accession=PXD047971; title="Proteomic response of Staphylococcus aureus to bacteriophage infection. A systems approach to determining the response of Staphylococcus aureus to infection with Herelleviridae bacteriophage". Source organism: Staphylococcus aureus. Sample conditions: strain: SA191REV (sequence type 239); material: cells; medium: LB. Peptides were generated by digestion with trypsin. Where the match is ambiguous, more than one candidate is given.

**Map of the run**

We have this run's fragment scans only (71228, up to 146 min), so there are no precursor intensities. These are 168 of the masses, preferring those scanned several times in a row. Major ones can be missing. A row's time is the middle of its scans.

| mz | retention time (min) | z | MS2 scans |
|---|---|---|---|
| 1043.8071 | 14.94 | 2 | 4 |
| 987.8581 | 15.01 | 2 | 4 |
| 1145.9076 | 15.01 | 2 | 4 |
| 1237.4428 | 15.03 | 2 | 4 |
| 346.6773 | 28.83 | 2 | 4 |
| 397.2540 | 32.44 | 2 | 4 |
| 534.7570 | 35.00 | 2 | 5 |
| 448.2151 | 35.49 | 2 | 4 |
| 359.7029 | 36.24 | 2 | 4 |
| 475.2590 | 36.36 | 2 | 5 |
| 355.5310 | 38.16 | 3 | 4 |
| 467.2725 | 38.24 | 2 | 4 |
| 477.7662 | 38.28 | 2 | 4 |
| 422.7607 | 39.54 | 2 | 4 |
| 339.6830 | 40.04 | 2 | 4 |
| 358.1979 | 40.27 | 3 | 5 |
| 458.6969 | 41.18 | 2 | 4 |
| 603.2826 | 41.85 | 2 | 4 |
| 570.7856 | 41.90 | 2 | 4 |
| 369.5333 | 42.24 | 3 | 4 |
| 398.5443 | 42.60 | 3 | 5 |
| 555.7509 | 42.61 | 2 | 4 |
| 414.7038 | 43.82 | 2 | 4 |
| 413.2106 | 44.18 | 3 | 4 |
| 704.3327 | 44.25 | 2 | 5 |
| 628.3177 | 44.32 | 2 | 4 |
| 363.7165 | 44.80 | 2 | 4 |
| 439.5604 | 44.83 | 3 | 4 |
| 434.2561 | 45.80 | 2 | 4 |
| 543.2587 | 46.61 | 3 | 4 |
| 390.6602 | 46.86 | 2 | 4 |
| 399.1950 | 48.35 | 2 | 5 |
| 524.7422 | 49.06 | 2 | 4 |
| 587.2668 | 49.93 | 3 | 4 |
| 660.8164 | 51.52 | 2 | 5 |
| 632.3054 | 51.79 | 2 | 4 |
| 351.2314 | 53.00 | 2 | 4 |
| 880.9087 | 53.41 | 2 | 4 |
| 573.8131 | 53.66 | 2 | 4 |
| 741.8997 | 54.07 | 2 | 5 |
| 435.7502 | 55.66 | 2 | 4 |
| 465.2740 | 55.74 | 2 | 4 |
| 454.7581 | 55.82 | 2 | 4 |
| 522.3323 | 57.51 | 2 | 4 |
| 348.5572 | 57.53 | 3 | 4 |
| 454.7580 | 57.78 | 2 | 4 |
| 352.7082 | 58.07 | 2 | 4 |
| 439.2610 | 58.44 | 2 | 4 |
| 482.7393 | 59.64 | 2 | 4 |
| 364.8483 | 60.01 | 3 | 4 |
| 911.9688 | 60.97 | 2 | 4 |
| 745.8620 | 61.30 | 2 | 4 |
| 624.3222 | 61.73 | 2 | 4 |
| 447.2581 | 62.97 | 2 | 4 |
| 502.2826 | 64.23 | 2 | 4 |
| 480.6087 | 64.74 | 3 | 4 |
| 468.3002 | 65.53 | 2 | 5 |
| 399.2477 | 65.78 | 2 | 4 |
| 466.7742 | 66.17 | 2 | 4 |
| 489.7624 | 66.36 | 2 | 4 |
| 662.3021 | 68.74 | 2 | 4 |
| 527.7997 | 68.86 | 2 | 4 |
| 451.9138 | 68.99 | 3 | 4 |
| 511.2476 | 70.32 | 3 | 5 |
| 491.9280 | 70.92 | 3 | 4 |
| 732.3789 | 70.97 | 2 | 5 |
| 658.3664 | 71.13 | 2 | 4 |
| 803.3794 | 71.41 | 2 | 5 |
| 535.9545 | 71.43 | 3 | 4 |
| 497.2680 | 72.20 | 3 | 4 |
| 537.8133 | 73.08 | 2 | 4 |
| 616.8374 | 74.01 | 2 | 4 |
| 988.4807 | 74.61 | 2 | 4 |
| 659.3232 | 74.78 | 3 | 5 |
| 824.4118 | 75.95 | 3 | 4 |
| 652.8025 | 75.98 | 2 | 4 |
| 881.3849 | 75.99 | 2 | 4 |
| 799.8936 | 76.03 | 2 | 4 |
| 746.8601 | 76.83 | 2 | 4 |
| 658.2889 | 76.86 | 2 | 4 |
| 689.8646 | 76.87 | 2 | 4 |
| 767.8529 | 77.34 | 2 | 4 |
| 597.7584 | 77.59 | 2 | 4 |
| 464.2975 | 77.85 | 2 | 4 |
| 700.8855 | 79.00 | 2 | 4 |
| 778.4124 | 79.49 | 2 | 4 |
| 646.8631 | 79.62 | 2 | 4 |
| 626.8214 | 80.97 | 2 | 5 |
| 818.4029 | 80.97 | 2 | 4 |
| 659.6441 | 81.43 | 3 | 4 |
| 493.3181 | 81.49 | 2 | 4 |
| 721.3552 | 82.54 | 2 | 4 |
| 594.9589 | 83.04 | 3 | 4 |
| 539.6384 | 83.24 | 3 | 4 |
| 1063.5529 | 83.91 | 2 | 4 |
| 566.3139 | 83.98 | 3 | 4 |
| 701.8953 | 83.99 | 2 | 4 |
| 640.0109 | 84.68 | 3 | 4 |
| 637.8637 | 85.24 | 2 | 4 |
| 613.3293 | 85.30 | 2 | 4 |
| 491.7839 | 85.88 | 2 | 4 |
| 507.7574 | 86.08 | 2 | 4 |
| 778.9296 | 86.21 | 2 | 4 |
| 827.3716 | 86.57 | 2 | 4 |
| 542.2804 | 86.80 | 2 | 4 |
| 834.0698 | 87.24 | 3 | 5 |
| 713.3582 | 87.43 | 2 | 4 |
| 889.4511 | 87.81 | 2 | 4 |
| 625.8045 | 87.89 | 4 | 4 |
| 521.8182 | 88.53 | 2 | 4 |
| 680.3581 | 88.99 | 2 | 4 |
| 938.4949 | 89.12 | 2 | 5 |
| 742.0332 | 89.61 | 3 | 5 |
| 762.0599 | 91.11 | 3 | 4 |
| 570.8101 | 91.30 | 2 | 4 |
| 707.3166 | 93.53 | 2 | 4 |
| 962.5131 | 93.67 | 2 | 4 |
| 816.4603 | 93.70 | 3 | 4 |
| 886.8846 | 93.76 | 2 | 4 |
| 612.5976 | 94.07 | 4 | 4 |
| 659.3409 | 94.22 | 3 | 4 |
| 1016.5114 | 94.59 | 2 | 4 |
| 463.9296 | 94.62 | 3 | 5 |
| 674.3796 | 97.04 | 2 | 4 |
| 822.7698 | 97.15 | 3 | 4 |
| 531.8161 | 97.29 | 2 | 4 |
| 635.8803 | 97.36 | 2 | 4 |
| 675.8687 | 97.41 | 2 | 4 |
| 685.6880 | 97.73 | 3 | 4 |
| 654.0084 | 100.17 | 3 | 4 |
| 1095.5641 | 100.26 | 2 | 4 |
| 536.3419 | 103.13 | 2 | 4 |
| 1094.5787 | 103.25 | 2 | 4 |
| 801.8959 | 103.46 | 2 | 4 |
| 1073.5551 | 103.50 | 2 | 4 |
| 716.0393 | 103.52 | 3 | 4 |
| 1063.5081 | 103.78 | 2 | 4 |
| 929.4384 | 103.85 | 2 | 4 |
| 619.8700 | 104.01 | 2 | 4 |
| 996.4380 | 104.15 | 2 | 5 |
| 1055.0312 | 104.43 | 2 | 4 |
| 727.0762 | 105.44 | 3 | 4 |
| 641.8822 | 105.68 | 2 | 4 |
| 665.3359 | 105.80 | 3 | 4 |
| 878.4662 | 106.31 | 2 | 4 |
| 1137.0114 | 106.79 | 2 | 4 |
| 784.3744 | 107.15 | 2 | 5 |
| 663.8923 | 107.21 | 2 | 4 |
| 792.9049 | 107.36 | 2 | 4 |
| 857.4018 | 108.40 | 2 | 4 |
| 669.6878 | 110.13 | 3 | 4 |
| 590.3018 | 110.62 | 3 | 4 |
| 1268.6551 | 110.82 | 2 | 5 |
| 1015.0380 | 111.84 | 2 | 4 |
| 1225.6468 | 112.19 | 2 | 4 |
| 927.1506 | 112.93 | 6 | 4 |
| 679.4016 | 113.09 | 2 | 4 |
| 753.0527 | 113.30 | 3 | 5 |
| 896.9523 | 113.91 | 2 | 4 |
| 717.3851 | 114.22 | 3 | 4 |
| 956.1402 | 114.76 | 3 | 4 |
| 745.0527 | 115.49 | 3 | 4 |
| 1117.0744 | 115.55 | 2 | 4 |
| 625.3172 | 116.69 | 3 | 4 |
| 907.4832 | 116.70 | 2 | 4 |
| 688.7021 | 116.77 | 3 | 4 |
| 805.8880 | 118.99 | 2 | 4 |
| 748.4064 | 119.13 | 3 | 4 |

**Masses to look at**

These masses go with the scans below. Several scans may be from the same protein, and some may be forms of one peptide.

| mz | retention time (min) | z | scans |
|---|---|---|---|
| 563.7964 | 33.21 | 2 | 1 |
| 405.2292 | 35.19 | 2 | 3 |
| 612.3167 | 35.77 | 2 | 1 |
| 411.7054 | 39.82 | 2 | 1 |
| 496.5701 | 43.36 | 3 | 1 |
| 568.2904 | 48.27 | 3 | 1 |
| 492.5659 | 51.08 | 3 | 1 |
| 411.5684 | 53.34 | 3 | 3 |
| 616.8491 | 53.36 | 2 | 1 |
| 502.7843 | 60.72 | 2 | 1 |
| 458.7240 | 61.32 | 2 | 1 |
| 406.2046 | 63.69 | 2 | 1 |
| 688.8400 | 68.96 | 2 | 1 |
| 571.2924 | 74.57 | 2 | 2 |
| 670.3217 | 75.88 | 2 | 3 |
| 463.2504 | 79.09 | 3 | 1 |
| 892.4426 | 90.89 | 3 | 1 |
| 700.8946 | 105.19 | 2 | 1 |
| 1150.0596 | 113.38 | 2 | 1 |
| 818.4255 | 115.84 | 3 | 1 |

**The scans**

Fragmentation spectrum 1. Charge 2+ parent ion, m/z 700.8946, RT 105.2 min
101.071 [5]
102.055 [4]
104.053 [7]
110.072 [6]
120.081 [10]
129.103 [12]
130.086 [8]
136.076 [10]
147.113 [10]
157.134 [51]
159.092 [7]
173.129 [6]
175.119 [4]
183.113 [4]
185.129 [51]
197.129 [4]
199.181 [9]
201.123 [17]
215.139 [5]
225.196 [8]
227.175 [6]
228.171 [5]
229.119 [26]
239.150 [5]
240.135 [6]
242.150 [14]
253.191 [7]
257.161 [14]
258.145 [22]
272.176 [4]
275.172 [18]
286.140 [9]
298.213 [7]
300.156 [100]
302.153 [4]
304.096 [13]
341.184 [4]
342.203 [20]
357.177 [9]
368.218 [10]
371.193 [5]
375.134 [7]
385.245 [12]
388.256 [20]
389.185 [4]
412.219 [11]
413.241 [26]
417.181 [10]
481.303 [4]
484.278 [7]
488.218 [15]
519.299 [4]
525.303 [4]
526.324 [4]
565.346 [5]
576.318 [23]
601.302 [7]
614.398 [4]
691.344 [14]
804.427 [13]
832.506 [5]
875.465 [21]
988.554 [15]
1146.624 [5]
Assigned peaks: 147.113 is y1 +K, 275.172 is y2 +Q, 388.256 is y3 +I, 519.299 is y4 +M, 576.318 is y5 +G, 691.344 is y6 +D, 804.427 is y7 +L, 875.465 is y8 +A, 988.554 is y9 +L, 185.129 is b2 +AL, 300.156 is b3 +D, 413.241 is b4 +L, 526.324 is b5 +L, 129.103 is y1-H2O, 130.086 is y1-NH3, 257.161 is y2-H2O, 258.145 is y2-NH3, 157.134 is a2, 385.245 is a4, 199.181 is int(LL-CO), 201.123 is int(LD-CO), 227.175 is int(LL), 229.119 is int(LD), 242.150 is int(IQ), 286.140 is int(LDG), 298.213 is int(LLA), 302.153 is int(GMI), 304.096 is int(DGM), 342.203 is int(LDL), 357.177 is int(ALDG), 417.181 is int(LDGM), 101.071 is immonium Q, 104.053 is immonium M
Likeliest peptide: ALDLLALDGMIQK (prob. 0.99)
From: Trehalose operon repressor (TMSFP482_04180, A0A5S9ET84)

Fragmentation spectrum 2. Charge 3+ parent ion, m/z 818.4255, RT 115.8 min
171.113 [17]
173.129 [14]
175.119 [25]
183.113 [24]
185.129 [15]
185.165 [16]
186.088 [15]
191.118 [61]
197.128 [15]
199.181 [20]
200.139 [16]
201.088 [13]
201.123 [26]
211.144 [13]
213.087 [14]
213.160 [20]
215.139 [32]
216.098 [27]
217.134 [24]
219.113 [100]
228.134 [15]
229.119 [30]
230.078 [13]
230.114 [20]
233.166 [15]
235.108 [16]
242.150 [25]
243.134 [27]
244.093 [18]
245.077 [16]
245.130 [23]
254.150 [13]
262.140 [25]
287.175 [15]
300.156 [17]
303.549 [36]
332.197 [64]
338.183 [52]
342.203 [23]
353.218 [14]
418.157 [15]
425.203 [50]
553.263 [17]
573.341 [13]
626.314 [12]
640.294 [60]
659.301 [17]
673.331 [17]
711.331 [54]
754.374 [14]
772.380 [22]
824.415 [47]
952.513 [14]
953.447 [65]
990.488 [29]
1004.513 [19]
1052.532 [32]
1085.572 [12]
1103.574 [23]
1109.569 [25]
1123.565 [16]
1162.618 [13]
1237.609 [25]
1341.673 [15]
Assigned peaks: 262.140 is y2 +DK, 425.203 is y3 +Y, 553.263 is y4 +Q, 640.294 is y5 +S, 711.331 is y6 +A, 824.415 is y7 +L, 1052.532 is y9 +VE, 1123.565 is y10 +A, 1237.609 is y11 +N, 219.113 is b2 +AF, 332.197 is b3 +L, 573.341 is b6 +LGA, 990.488 is b11, 1103.574 is b12 +L, 1109.569 is y22-NH3^2, 1085.572 is b12-H2O, 191.118 is a2, 171.113 is int(LG), 185.129 is int(LA), 186.088 is int(NA), 200.139 is int(IN-CO), 201.123 is int(DL-CO), 215.139 is int(EL-CO), 216.098 is int(SQ), 228.134 is int(IN), 229.119 is int(DL), 242.150 is int(LGA), 243.134 is int(EL), 300.156 is int(AVE), 342.203 is int(DLI)
Likeliest peptide: AFLLGAGGSTDLINAVELASQYDK (prob. 0.99)
From: Protein DltD (dltD, A0A0H3JQV9)

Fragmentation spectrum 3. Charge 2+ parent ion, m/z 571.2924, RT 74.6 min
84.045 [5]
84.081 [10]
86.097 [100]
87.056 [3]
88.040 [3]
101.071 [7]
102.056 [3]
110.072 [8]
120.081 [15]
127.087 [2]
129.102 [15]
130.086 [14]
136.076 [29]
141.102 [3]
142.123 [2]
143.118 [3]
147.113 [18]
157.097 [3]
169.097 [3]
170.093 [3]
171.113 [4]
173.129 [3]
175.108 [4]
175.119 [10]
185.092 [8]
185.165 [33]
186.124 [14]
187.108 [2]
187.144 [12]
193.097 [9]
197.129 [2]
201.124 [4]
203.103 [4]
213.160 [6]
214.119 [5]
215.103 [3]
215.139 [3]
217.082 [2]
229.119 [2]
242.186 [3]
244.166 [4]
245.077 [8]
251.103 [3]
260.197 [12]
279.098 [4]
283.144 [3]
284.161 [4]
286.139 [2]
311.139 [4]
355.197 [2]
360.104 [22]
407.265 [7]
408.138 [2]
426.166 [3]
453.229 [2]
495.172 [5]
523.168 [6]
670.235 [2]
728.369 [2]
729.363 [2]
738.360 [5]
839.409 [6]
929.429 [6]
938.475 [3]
Assigned peaks: 147.113 is y1 +K, 260.197 is y2 +L, 407.265 is y3 +F, 929.429 is y7, 213.160 is b2 +IV, 129.102 is y1-H2O, 130.086 is y1-NH3, 242.186 is y2-H2O, 185.165 is a2, 187.108 is int(VD-CO), 215.103 is int(VD), 217.082 is int(DE-CO), 245.077 is int(DE), 251.103 is int(DY-CO), 279.098 is int(DY), 283.144 is int(YF-CO), 311.139 is int(YF), 360.104 is int(DED), 408.138 is int(EDY), 426.166 is int(DYF), 523.168 is int(DEDY), 84.045 is immonium E-H2O, 84.081 is immonium K-NH3, 86.097 is immonium L/I, 88.040 is immonium D, 102.056 is immonium E, 120.081 is immonium F, 136.076 is immonium Y
Likeliest peptide: IVDEDYFLK (prob. 0.98)
From: Trehalose operon repressor (TMSFP482_04180, A0A5S9ET84)

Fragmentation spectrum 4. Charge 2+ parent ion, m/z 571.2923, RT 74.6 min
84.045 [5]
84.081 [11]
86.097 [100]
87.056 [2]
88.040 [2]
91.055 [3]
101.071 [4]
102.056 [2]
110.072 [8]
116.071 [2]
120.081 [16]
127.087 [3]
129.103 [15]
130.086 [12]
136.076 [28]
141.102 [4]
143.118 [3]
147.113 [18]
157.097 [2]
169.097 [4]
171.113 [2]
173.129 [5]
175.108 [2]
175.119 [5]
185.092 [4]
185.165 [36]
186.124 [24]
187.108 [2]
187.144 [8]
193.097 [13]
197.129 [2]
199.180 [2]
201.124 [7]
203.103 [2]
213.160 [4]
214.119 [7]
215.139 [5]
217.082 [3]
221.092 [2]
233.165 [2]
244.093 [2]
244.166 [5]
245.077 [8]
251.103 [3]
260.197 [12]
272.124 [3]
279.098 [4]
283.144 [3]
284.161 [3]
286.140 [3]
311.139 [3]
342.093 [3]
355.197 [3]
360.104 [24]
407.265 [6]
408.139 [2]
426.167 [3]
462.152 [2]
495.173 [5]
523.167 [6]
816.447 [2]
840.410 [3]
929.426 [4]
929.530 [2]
The same precursor as scan 3 and at about the same time. The peaks in common include scan 3's b2, y1, y2, y3 and y7.
Assigned peaks: 147.113 is y1 +K, 260.197 is y2 +L, 407.265 is y3 +F, 929.426 is y7, 213.160 is b2 +IV, 129.103 is y1-H2O, 130.086 is y1-NH3, 185.165 is a2, 217.082 is int(DE-CO), 245.077 is int(DE), 251.103 is int(DY-CO), 279.098 is int(DY), 283.144 is int(YF-CO), 311.139 is int(YF), 342.093 is int(DED-H2O), 360.104 is int(DED), 408.139 is int(EDY), 426.167 is int(DYF), 523.167 is int(DEDY), 84.045 is immonium E-H2O, 84.081 is immonium K-NH3, 86.097 is immonium L/I, 88.040 is immonium D, 102.056 is immonium E, 120.081 is immonium F, 136.076 is immonium Y
Likeliest peptide: IVDEDYFLK (prob. 0.98)
From: Trehalose operon repressor (TMSFP482_04180, A0A5S9ET84)

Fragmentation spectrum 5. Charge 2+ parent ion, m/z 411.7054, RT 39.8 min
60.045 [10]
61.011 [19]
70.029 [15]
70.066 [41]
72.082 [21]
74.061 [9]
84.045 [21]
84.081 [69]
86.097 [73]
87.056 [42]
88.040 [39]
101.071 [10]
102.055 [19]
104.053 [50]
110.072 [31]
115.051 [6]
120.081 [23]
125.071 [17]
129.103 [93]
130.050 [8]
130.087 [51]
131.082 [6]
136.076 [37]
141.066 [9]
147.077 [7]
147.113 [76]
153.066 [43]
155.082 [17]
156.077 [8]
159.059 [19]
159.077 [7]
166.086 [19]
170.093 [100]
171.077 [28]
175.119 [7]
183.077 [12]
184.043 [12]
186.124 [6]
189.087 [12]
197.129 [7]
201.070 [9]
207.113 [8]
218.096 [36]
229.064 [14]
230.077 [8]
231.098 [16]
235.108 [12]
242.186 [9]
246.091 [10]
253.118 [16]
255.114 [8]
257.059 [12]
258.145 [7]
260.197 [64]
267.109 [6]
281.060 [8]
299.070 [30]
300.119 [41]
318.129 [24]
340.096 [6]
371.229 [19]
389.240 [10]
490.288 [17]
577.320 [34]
Assigned peaks: 147.113 is y1 +K, 260.197 is y2 +L, 389.240 is y3 +E, 490.288 is y4 +T, 577.320 is y5 +S, 246.091 is b2 +NM, 129.103 is y1-H2O, 130.087 is y1-NH3, 242.186 is y2-H2O, 371.229 is y3-H2O, 229.064 is b2-NH3, 87.056 is a1, 218.096 is a2, 300.119 is int(STE-H2O), 318.129 is int(STE), 60.045 is immonium S, 74.061 is immonium T, 84.045 is immonium E-H2O, 84.081 is immonium K-NH3, 86.097 is immonium L/I, 102.055 is immonium E, 104.053 is immonium M
Likeliest peptide: NMSTELK (prob. 0.99)
From: Protein DltD (dltD, A0A0H3JQV9)

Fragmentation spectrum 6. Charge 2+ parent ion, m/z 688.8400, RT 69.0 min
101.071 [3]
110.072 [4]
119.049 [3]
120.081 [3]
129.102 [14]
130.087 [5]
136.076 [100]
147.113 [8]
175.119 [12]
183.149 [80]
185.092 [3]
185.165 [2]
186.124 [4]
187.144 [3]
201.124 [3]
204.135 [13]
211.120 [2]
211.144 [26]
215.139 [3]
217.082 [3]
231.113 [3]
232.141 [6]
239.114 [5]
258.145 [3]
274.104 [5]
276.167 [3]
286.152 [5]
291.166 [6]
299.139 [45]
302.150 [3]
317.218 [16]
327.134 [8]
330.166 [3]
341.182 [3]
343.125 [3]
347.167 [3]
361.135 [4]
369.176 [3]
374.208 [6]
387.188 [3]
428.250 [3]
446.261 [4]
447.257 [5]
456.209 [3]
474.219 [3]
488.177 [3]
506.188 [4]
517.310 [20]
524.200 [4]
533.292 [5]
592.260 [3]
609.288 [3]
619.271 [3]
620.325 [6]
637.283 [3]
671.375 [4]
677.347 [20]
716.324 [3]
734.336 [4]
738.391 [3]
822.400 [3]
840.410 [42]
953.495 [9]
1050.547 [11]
Assigned peaks: 147.113 is y1 +K, 204.135 is y2 +G, 317.218 is y3 +L, 446.261 is y4 +E, 533.292 is y5 +S, 620.325 is y6 +S, 677.347 is y7 +G, 840.410 is y8 +Y, 953.495 is y9 +I, 1050.547 is y10 +P, 327.134 is b2 +YY, 129.102 is y1-H2O, 130.087 is y1-NH3, 186.124 is y2-H2O, 428.250 is y4-H2O, 302.150 is y6-NH3^2, 822.400 is y8-H2O, 299.139 is a2, 183.149 is int(PI-CO), 211.144 is int(PI), 217.082 is int(SE), 330.166 is int(SEL), 361.135 is int(GSSE), 374.208 is int(YPI), 387.188 is int(SELG), 136.076 is immonium Y
Likeliest peptide: YYPIYGSSELGK (prob. 0.99)
From: Protein DltD (dltD, A0A0H3JQV9)

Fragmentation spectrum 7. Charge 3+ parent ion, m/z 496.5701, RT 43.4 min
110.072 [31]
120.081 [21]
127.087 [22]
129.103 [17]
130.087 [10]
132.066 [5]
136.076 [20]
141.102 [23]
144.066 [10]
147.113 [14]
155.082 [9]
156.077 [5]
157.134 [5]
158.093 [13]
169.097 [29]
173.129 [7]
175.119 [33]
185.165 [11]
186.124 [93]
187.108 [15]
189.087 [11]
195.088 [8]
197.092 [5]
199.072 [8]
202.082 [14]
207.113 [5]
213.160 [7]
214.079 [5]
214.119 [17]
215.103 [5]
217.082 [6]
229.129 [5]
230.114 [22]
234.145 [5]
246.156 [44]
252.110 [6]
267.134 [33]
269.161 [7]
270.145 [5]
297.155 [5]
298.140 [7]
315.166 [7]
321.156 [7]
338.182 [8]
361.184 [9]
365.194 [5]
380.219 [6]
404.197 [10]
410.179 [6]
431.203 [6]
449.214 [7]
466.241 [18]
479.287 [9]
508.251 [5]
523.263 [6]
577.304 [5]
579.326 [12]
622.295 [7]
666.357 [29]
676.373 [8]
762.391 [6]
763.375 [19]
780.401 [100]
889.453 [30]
Assigned peaks: 175.119 is y1 +R, 246.156 is y2 +A, 361.184 is y3 +D, 508.251 is y4 +F, 622.295 is y5 +N, 410.179 is b4, 523.263 is b5 +L, 158.093 is y1-NH3, 229.129 is y2-NH3, 199.072 is b2-NH3, 110.072 is immonium H, 120.081 is immonium F
Likeliest peptide: TNHGLTNQNFDAR (prob. 0.99)
From: Protein DltD (dltD, A0A0H3JQV9)

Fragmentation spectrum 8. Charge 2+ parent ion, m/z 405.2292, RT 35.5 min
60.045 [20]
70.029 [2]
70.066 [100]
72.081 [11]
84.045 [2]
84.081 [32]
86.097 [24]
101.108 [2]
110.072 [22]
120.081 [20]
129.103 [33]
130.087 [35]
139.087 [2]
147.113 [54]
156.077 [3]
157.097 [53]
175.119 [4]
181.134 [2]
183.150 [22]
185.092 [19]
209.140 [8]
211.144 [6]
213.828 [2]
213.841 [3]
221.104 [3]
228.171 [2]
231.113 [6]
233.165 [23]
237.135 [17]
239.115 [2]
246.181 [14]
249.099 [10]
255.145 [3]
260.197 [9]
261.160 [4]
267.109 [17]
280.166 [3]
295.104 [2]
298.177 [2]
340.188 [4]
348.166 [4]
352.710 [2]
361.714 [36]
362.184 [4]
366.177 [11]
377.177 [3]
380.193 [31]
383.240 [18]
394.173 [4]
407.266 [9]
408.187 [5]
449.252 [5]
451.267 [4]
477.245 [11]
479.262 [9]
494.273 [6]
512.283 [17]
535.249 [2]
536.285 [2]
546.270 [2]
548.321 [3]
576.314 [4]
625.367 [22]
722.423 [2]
Assigned peaks: 147.113 is y1 +K, 246.181 is y2 +V, 383.240 is y3 +H, 512.283 is y4 +E, 625.367 is y5 +L, 722.423 is y6 +P, 361.714 is y6^2, 185.092 is b2 +SP, 298.177 is b3 +L, 129.103 is y1-H2O, 130.087 is y1-NH3, 228.171 is y2-H2O, 494.273 is y4-H2O, 352.710 is y6-H2O^2, 280.166 is b3-H2O, 546.270 is b5-H2O, 60.045 is a1, 157.097 is a2, 183.150 is int(PL-CO), 209.140 is int(HV-CO), 211.144 is int(PL), 237.135 is int(HV), 239.115 is int(EH-CO), 249.099 is int(EH-H2O), 267.109 is int(EH), 340.188 is int(PLE), 348.166 is int(EHV-H2O), 362.184 is int(LEH-H2O), 366.177 is int(EHV), 380.193 is int(LEH), 477.245 is int(PLEH), 479.262 is int(LEHV), 576.314 is int(PLEHV), 70.066 is immonium P, 72.081 is immonium V, 84.045 is immonium E-H2O, 84.081 is immonium K-NH3, 86.097 is immonium L/I, 101.108 is immonium K, 110.072 is immonium H
Likeliest peptide: SPLEHVK (prob. 0.99)
From: Protein DltD (dltD, A0A0H3JQV9)

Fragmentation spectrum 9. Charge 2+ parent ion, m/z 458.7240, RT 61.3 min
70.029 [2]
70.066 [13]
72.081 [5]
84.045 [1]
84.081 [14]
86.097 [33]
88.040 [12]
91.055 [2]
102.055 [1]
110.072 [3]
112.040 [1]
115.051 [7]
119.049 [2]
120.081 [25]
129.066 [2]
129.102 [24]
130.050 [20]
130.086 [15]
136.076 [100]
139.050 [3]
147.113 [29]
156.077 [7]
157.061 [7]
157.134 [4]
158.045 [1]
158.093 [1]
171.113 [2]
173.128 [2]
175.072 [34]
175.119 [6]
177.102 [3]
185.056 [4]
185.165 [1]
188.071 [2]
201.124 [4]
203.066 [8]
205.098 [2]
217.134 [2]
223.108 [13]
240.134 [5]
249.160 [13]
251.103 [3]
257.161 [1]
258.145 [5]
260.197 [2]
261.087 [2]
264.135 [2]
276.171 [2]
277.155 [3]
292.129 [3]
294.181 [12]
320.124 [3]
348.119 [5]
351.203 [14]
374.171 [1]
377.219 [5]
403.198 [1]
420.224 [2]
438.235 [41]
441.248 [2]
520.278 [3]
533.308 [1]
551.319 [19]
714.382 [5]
Assigned peaks: 147.113 is y1 +K, 294.181 is y2 +F, 351.203 is y3 +G, 438.235 is y4 +S, 551.319 is y5 +I, 714.382 is y6 +Y, 203.066 is b2 +DS, 129.102 is y1-H2O, 130.086 is y1-NH3, 276.171 is y2-H2O, 277.155 is y2-NH3, 420.224 is y4-H2O, 533.308 is y5-H2O, 185.056 is b2-H2O, 348.119 is b3-H2O, 88.040 is a1, 175.072 is a2, 173.128 is int(IS-CO), 177.102 is int(GF-CO), 201.124 is int(IS), 205.098 is int(GF), 223.108 is int(SY-CO), 240.134 is int(ISG-H2O), 251.103 is int(SY), 258.145 is int(ISG), 292.129 is int(SGF), 84.081 is immonium K-NH3, 86.097 is immonium L/I, 120.081 is immonium F, 136.076 is immonium Y
Likeliest peptide: DSYISGFK (prob. 0.99)
From: Protein DltD (dltD, A0A0H3JQV9)

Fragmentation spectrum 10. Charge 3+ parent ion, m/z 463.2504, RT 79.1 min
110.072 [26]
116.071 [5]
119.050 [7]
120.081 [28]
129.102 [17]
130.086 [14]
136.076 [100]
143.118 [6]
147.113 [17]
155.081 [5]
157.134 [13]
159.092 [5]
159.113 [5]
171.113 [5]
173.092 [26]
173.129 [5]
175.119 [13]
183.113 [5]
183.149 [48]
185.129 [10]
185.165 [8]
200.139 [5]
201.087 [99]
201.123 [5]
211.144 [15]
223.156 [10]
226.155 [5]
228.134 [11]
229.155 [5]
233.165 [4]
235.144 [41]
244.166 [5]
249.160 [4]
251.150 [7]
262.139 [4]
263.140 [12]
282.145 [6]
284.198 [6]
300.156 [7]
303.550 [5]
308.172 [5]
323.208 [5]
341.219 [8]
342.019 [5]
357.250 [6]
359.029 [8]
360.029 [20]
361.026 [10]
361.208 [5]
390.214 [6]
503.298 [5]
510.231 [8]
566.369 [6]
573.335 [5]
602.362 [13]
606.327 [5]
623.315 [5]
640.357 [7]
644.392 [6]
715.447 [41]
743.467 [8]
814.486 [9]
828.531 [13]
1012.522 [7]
Assigned peaks: 147.113 is y1 +K, 390.214 is y3 +GW, 503.298 is y4 +I, 640.357 is y5 +H, 1012.522 is y9, 263.140 is b2 +YV, 129.102 is y1-H2O, 130.086 is y1-NH3, 235.144 is a2, 308.172 is int(AVH), 110.072 is immonium H, 136.076 is immonium Y, 159.092 is immonium W
Likeliest peptide: YVISDAVHIGWK (prob. 0.99)
From: Protein DltD (dltD, A0A0H3JQV9)

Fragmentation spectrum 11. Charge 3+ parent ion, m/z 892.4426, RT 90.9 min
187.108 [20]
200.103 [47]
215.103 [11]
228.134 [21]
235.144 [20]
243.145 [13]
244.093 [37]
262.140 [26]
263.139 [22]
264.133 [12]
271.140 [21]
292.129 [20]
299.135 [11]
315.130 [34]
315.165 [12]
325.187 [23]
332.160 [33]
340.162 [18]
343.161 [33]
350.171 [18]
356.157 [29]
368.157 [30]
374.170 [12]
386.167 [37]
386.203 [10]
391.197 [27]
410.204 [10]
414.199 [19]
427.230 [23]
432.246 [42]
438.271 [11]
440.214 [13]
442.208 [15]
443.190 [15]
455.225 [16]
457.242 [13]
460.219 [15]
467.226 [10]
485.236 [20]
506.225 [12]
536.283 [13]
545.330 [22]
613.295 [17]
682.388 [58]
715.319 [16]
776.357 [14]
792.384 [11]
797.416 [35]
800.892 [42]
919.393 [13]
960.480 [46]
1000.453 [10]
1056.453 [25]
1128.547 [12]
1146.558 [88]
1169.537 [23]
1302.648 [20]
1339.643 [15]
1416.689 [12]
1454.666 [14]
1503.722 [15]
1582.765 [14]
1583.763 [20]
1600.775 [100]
Assigned peaks: 262.140 is y2 +DK, 432.246 is y4 +GI, 545.330 is y5 +I, 682.388 is y6 +H, 797.416 is y7 +D, 960.480 is y8 +Y, 1146.558 is y9 +W, 1302.648 is y11 +GV, 1416.689 is y12 +N, 1503.722 is y13 +S, 1600.775 is y14 +P, 800.892 is y14^2, 200.103 is b3 +AAG, 271.140 is b4 +A, 386.167 is b5 +D, 485.236 is b6 +V, 613.295 is b7 +Q, 776.357 is b8 +Y, 1128.547 is y9-H2O, 1582.765 is y14-H2O, 1583.763 is y14-NH3, 792.384 is y14-NH3^2, 368.157 is b5-H2O, 467.226 is b6-H2O, 243.145 is a4, 457.242 is a6, 187.108 is int(VS), 215.103 is int(DV), 228.134 is int(VQ), 235.144 is int(YV-CO), 244.093 is int(GAD), 263.139 is int(YV), 264.133 is int(QY-CO), 292.129 is int(QY), 299.135 is int(PSN), 315.130 is int(AGAD), 332.160 is int(YVS-H2O), 343.161 is int(DVQ), 350.171 is int(YVS), 356.157 is int(PSNG), 391.197 is int(VQY), 414.199 is int(ADVQ), 455.225 is int(PSNGV), 506.225 is int(DVQY)
Likeliest peptide: AAGADVQYVSIPSNGVWYDHIGIDK (prob. 0.99)
From: Protein DltD (dltD, A0A0H3JQV9)

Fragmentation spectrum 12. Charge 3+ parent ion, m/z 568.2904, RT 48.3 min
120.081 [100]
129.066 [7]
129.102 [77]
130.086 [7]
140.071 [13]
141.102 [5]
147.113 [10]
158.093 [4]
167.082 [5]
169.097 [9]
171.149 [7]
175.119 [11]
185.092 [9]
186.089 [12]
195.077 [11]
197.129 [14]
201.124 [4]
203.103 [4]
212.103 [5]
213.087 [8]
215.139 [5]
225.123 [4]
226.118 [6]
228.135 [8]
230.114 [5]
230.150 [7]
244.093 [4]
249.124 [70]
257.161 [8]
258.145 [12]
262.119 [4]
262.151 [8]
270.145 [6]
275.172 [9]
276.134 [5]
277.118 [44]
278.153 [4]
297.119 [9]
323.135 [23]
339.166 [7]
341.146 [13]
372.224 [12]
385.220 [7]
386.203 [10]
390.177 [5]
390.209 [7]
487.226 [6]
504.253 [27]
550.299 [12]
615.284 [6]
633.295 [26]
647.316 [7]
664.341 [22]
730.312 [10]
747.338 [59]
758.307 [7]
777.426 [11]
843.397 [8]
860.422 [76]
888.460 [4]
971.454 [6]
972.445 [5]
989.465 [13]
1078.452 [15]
Assigned peaks: 147.113 is y1 +K, 278.153 is y2 +M, 1078.452 is y9, 129.102 is y1-H2O, 130.086 is y1-NH3
Likeliest peptide: VKPATKPDASWDEMK (prob. 0.50)
From: Protein DltD (dltD, A0A0H3JQV9), if the peptide is right

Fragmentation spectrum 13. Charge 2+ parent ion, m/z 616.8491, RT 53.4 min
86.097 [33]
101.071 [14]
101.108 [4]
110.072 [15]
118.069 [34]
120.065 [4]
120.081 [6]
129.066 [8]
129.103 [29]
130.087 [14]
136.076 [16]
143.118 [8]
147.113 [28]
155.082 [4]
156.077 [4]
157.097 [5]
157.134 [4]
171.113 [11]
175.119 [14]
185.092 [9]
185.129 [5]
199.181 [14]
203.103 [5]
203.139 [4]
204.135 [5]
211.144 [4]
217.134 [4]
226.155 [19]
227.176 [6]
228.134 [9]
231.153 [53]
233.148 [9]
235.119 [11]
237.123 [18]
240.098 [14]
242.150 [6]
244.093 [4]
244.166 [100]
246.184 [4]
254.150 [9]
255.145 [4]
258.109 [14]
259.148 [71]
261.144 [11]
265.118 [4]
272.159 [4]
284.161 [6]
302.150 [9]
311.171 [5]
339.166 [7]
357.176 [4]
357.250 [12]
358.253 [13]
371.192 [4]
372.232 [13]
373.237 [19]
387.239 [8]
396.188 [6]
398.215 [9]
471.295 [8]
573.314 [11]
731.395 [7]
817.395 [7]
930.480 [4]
Assigned peaks: 147.113 is y1 +K, 398.215 is y3 +HN, 731.395 is y6 +PHV, 227.176 is b2 +LL, 129.103 is y1-H2O, 130.087 is y1-NH3, 199.181 is a2, 86.097 is immonium L/I, 101.071 is immonium Q, 101.108 is immonium K, 110.072 is immonium H, 120.081 is immonium F
Likeliest peptide: LLQFPHVHNK (prob. 0.90)
From: Protein DltD (dltD, A0A0H3JQV9)

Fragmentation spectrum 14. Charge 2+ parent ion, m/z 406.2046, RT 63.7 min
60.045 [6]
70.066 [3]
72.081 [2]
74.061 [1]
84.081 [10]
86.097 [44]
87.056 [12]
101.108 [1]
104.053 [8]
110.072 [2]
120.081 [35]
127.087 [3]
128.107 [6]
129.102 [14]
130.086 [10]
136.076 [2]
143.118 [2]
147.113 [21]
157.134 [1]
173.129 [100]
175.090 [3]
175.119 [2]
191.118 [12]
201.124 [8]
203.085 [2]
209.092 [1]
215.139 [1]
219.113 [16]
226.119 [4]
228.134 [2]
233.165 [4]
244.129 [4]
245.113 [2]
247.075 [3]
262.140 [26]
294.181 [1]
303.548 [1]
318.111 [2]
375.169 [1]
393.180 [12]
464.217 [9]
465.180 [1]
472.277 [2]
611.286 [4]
Assigned peaks: 147.113 is y1 +K, 262.140 is y2 +D, 393.180 is y3 +M, 464.217 is y4 +A, 611.286 is y5 +F, 201.124 is b2 +SL, 129.102 is y1-H2O, 130.086 is y1-NH3, 244.129 is y2-H2O, 245.113 is y2-NH3, 375.169 is y3-H2O, 60.045 is a1, 173.129 is a2, 175.090 is int(AM-CO), 191.118 is int(FA-CO), 203.085 is int(AM), 219.113 is int(FA), 247.075 is int(MD), 318.111 is int(AMD), 465.180 is int(FAMD), 84.081 is immonium K-NH3, 86.097 is immonium L/I, 101.108 is immonium K, 104.053 is immonium M, 120.081 is immonium F
Likeliest peptide: SLFAMDK (prob. 0.99)
From: Protein DltD (dltD, A0A0H3JQV9)

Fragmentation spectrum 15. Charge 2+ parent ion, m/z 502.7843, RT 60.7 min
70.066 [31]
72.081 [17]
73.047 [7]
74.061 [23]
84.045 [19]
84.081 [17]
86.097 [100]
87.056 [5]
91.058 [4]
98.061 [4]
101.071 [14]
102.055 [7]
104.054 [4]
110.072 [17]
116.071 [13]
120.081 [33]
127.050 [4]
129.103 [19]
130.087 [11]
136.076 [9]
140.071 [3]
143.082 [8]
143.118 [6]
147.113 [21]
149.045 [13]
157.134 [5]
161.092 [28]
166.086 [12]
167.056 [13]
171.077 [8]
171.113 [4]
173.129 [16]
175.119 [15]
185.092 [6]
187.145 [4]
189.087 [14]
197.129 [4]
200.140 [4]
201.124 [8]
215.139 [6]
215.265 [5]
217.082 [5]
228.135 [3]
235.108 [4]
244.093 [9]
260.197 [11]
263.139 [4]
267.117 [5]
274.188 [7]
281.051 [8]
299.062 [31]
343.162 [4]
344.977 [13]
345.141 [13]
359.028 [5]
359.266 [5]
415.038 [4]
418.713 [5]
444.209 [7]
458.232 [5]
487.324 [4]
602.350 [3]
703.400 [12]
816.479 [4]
Assigned peaks: 147.113 is y1 +K, 260.197 is y2 +L, 359.266 is y3 +V, 487.324 is y4 +Q, 602.350 is y5 +D, 703.400 is y6 +T, 816.479 is y7 +L, 189.087 is b2 +TS, 129.103 is y1-H2O, 130.087 is y1-NH3, 171.077 is b2-H2O, 74.061 is a1, 161.092 is a2, 343.162 is int(DQV), 345.141 is int(TDQ), 444.209 is int(TDQV), 72.081 is immonium V, 84.045 is immonium Q-NH3, 84.081 is immonium K-NH3, 86.097 is immonium L/I, 101.071 is immonium Q
Likeliest peptide: TSLTDQVLK (prob. 0.99)
From: Protein DltD (dltD, A0A0H3JQV9)

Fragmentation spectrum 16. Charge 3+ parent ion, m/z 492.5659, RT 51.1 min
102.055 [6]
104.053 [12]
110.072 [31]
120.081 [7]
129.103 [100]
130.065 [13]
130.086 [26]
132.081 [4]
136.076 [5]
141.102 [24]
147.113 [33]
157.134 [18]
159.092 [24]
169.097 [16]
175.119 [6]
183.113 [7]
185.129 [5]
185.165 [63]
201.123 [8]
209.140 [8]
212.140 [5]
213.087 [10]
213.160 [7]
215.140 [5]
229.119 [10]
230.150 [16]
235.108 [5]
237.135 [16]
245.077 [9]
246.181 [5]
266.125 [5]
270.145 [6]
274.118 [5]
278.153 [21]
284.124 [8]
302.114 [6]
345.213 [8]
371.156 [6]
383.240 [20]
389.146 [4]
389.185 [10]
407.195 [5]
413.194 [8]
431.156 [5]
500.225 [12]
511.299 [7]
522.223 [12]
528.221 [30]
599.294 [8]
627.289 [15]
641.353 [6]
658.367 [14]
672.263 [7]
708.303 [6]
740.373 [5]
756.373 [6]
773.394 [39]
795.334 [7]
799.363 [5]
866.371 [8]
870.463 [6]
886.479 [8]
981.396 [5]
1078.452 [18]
Assigned peaks: 147.113 is y1 +K, 278.153 is y2 +M, 407.195 is y3 +E, 522.223 is y4 +D, 708.303 is y5 +W, 795.334 is y6 +S, 866.371 is y7 +A, 981.396 is y8 +D, 1078.452 is y9 +P, 169.097 is b2 +PA, 270.145 is b3 +T, 129.103 is y1-H2O, 130.086 is y1-NH3, 389.185 is y3-H2O, 141.102 is a2, 284.124 is int(PDA), 371.156 is int(PDAS), 389.146 is int(SWD), 431.156 is int(WDE), 672.263 is int(PDASWD), 102.055 is immonium E, 104.053 is immonium M, 159.092 is immonium W
Likeliest peptide: PATKPDASWDEMK (prob. 0.99)
From: Protein DltD (dltD, A0A0H3JQV9)

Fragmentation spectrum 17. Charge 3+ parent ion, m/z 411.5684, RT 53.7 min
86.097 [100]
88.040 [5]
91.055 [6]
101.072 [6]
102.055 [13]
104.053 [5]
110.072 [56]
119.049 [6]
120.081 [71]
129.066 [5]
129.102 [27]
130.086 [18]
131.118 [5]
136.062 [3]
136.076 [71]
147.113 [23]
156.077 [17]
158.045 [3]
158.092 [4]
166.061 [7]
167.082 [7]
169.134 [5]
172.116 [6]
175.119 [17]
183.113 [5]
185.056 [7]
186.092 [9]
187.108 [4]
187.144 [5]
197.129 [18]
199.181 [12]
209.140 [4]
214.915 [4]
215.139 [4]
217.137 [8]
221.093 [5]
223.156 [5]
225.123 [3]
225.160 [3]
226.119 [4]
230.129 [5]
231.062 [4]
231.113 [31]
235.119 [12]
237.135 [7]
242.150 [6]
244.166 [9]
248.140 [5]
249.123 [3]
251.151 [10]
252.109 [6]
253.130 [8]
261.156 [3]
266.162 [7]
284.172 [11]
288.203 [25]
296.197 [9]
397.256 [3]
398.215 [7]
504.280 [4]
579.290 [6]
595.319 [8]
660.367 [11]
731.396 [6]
The same neutral mass as scan 13, in a different charge state and at about the same time. Shared peaks include that scan's y1, y3 and y6.
Assigned peaks: 147.113 is y1 +K, 261.156 is y2 +N, 398.215 is y3 +H, 731.396 is y6 +PHV, 129.102 is y1-H2O, 130.086 is y1-NH3, 199.181 is a2, 86.097 is immonium L/I, 101.072 is immonium Q, 110.072 is immonium H, 120.081 is immonium F
Likeliest peptide: LLQFPHVHNK (prob. 0.90)
From: Protein DltD (dltD, A0A0H3JQV9)

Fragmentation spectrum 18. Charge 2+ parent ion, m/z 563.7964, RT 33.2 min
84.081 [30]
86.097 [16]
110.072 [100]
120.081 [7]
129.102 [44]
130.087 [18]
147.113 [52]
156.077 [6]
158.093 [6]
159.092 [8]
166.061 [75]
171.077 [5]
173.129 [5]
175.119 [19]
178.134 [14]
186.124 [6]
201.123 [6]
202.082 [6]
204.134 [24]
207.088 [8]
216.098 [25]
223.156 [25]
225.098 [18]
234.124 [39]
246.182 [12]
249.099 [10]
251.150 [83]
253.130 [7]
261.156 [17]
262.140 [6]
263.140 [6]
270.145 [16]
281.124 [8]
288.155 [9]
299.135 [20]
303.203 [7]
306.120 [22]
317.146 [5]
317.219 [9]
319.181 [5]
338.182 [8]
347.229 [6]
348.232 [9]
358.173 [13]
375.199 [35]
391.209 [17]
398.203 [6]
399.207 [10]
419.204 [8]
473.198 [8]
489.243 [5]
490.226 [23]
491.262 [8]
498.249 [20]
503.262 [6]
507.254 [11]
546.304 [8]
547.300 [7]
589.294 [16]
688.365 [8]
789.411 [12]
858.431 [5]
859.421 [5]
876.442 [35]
Assigned peaks: 147.113 is y1 +K, 204.134 is y2 +G, 261.156 is y3 +G, 375.199 is y4 +N, 490.226 is y5 +D, 589.294 is y6 +V, 688.365 is y7 +V, 789.411 is y8 +T, 876.442 is y9 +S, 507.254 is y10^2 +H, 251.150 is b2 +IH, 338.182 is b3 +S, 129.102 is y1-H2O, 130.087 is y1-NH3, 186.124 is y2-H2O, 358.173 is y4-NH3, 473.198 is y5-NH3, 858.431 is y9-H2O, 859.421 is y9-NH3, 498.249 is y10-H2O^2, 223.156 is a2, 173.129 is int(TV-CO), 201.123 is int(TV), 207.088 is int(HS-H2O), 225.098 is int(HS), 270.145 is int(STV-H2O), 288.155 is int(STV), 84.081 is immonium K-NH3, 86.097 is immonium L/I, 110.072 is immonium H
Likeliest peptide: IHSTVVDNGGK (prob. 0.99)
From: Protein DltD (dltD, A0A0H3JQV9)

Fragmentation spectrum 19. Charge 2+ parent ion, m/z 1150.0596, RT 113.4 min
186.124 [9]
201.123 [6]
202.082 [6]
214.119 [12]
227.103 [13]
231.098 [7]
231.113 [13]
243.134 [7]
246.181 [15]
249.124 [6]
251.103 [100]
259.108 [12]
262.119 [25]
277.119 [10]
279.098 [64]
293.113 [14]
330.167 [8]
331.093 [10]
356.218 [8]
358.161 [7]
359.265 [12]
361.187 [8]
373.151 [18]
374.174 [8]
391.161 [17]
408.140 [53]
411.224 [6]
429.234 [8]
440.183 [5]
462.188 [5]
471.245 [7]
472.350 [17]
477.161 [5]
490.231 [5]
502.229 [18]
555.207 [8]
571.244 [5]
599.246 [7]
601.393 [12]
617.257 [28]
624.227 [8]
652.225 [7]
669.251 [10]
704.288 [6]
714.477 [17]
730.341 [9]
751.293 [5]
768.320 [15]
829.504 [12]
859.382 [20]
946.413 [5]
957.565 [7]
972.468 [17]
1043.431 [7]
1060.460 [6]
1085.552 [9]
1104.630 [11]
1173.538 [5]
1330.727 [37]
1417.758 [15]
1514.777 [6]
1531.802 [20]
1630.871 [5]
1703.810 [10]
Assigned peaks: 246.181 is y2 +VK, 359.265 is y3 +L, 472.350 is y4 +L, 601.393 is y5 +E, 714.477 is y6 +L, 829.504 is y7 +D, 957.565 is y8 +Q, 1104.630 is y9 +F, 1330.727 is y11 +PE, 1417.758 is y12 +S, 1531.802 is y13 +N, 1630.871 is y14 +V, 279.098 is b2 +DY, 408.140 is b3 +E, 555.207 is b4 +F, 669.251 is b5 +N, 768.320 is b6 +V, 1514.777 is y13-NH3, 652.225 is b5-NH3, 751.293 is b6-NH3, 251.103 is a2, 186.124 is int(NV-CO), 202.082 is int(NS), 214.119 is int(NV), 227.103 is int(PE), 243.134 is int(LE), 249.124 is int(EF-CO), 259.108 is int(EF-H2O), 262.119 is int(FN), 277.119 is int(EF), 293.113 is int(YE), 356.218 is int(LEL), 358.161 is int(DLE), 361.187 is int(FNV), 373.151 is int(EFN-H2O), 374.174 is int(PEF), 391.161 is int(EFN), 440.183 is int(YEF), 471.245 is int(DLEL), 490.231 is int(EFNV), 502.229 is int(PEFQ), 617.257 is int(PEFQD), 730.341 is int(PEFQDL)
Likeliest peptide: DYEFNVNSPEFQDLELLVK (prob. 0.99)
From: Protein DltD (dltD, A0A0H3JQV9)

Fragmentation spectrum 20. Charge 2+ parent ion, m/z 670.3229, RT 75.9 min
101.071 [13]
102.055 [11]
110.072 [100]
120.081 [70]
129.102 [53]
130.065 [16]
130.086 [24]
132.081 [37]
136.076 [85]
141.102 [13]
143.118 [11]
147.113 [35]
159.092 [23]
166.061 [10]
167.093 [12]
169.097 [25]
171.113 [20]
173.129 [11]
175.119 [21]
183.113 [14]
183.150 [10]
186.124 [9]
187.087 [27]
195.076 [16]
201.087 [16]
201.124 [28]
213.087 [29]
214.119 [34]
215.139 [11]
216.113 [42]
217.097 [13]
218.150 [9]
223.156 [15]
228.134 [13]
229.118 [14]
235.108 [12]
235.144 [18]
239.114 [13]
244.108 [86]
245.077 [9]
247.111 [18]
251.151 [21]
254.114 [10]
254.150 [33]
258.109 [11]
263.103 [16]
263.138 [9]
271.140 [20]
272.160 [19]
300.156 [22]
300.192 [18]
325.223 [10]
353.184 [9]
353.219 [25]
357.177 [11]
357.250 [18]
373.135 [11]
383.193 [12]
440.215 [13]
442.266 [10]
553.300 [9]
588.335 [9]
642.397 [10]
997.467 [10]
Assigned peaks: 147.113 is y1 +K, 218.150 is y2 +A, 588.335 is y5 +EQI, 997.467 is y8 +YMD, 244.108 is b2 +GW, 129.102 is y1-H2O, 130.086 is y1-NH3, 201.124 is y2-NH3, 442.266 is y4-NH3, 216.113 is a2, 373.135 is int(DEQ), 101.071 is immonium Q, 102.055 is immonium E, 136.076 is immonium Y, 159.092 is immonium W
Likeliest peptide: GWVYMDEQIAK (prob. 0.99)
From: Protein DltD (dltD, A0A0H3JQV9)

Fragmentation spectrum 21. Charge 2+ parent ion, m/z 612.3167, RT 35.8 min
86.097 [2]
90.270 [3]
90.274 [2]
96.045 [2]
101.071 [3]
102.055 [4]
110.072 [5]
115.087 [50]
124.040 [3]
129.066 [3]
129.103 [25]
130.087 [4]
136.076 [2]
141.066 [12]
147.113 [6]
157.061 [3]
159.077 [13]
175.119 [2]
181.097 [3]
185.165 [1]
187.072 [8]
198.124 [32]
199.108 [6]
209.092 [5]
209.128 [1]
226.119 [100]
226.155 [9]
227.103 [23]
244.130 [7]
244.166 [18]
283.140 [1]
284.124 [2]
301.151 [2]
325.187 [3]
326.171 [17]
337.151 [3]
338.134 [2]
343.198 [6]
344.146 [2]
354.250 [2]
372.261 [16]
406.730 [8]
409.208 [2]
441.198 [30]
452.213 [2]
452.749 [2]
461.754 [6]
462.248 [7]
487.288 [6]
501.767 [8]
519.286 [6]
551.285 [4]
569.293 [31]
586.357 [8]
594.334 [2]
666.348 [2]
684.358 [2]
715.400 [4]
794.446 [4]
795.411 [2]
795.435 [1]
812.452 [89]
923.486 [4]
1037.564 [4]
Assigned peaks: 147.113 is y1 +K, 244.166 is y2 +P, 372.261 is y3 +K, 487.288 is y4 +D, 586.357 is y5 +V, 715.400 is y6 +E, 812.452 is y7 +P, 406.730 is y7^2, 1037.564 is y9 +PQ, 519.286 is y9^2, 187.072 is b2 +GE, 284.124 is b3 +P, 129.103 is y1-H2O, 130.087 is y1-NH3, 226.155 is y2-H2O, 354.250 is y3-H2O, 794.446 is y7-H2O, 923.486 is y8-NH3, 461.754 is y8-H2O^2, 462.248 is y8-NH3^2, 159.077 is a2, 326.171 is int(PEV), 343.198 is int(VDK), 344.146 is int(EVD), 441.198 is int(PEVD), 452.213 is int(EPQP), 551.285 is int(PQPEV), 569.293 is int(PEVDK), 666.348 is int(PEVDKP), 101.071 is immonium Q, 102.055 is immonium E
Likeliest peptide: GEPQPEVDKPK (prob. 0.99)
From: Protein DltD (dltD, A0A0H3JQV9)

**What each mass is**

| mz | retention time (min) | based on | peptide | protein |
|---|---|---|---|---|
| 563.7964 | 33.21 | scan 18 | IHSTVVDNGGK | dltD |
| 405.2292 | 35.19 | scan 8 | SPLEHVK | dltD |
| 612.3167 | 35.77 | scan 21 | GEPQPEVDKPK | dltD |
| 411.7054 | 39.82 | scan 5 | NMSTELK | dltD |
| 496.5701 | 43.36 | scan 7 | TNHGLTNQNFDAR | dltD |
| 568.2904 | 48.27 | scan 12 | VKPATKPDASWDEMK (only a guess) | dltD, if the peptide is right |
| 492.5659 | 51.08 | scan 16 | PATKPDASWDEMK | dltD |
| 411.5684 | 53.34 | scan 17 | LLQFPHVHNK | dltD |
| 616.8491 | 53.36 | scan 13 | LLQFPHVHNK | dltD |
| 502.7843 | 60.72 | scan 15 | TSLTDQVLK | dltD |
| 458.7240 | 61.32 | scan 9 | DSYISGFK | dltD |
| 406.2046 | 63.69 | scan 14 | SLFAMDK | dltD |
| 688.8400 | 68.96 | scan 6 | YYPIYGSSELGK | dltD |
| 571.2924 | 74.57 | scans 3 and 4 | IVDEDYFLK | Trehalose operon repressor (A0A5S9ET84) |
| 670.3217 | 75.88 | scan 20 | GWVYMDEQIAK | dltD |
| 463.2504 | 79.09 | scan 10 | YVISDAVHIGWK | dltD |
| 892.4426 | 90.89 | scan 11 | AAGADVQYVSIPSNGVWYDHIGIDK | dltD |
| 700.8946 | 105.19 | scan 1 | ALDLLALDGMIQK | Trehalose operon repressor (A0A5S9ET84) |
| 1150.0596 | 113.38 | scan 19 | DYEFNVNSPEFQDLELLVK | dltD |
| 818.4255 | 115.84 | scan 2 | AFLLGAGGSTDLINAVELASQYDK | dltD |

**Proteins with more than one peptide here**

- Scans 1, 3 and 4: 2 peptides of Trehalose operon repressor (TMSFP482_04180, A0A5S9ET84). These scans cover residues 49-61 and 141-149 of its 242 residues.
- Scans 2, 5, 6, 7, 8, 9, 10, 11, 13, 14, 15, 16, 17, 18, 19, 20 and 21: 16 peptides of Protein DltD (dltD, A0A0H3JQV9). These scans cover residues 41-49, 63-74, 93-116, 132-144, 158-164, 171-180, 195-202, 214-240, 276-294, 298-322, 332-342, 354-376 and 380-390 of its 391 residues. Scan 12 may belong here too.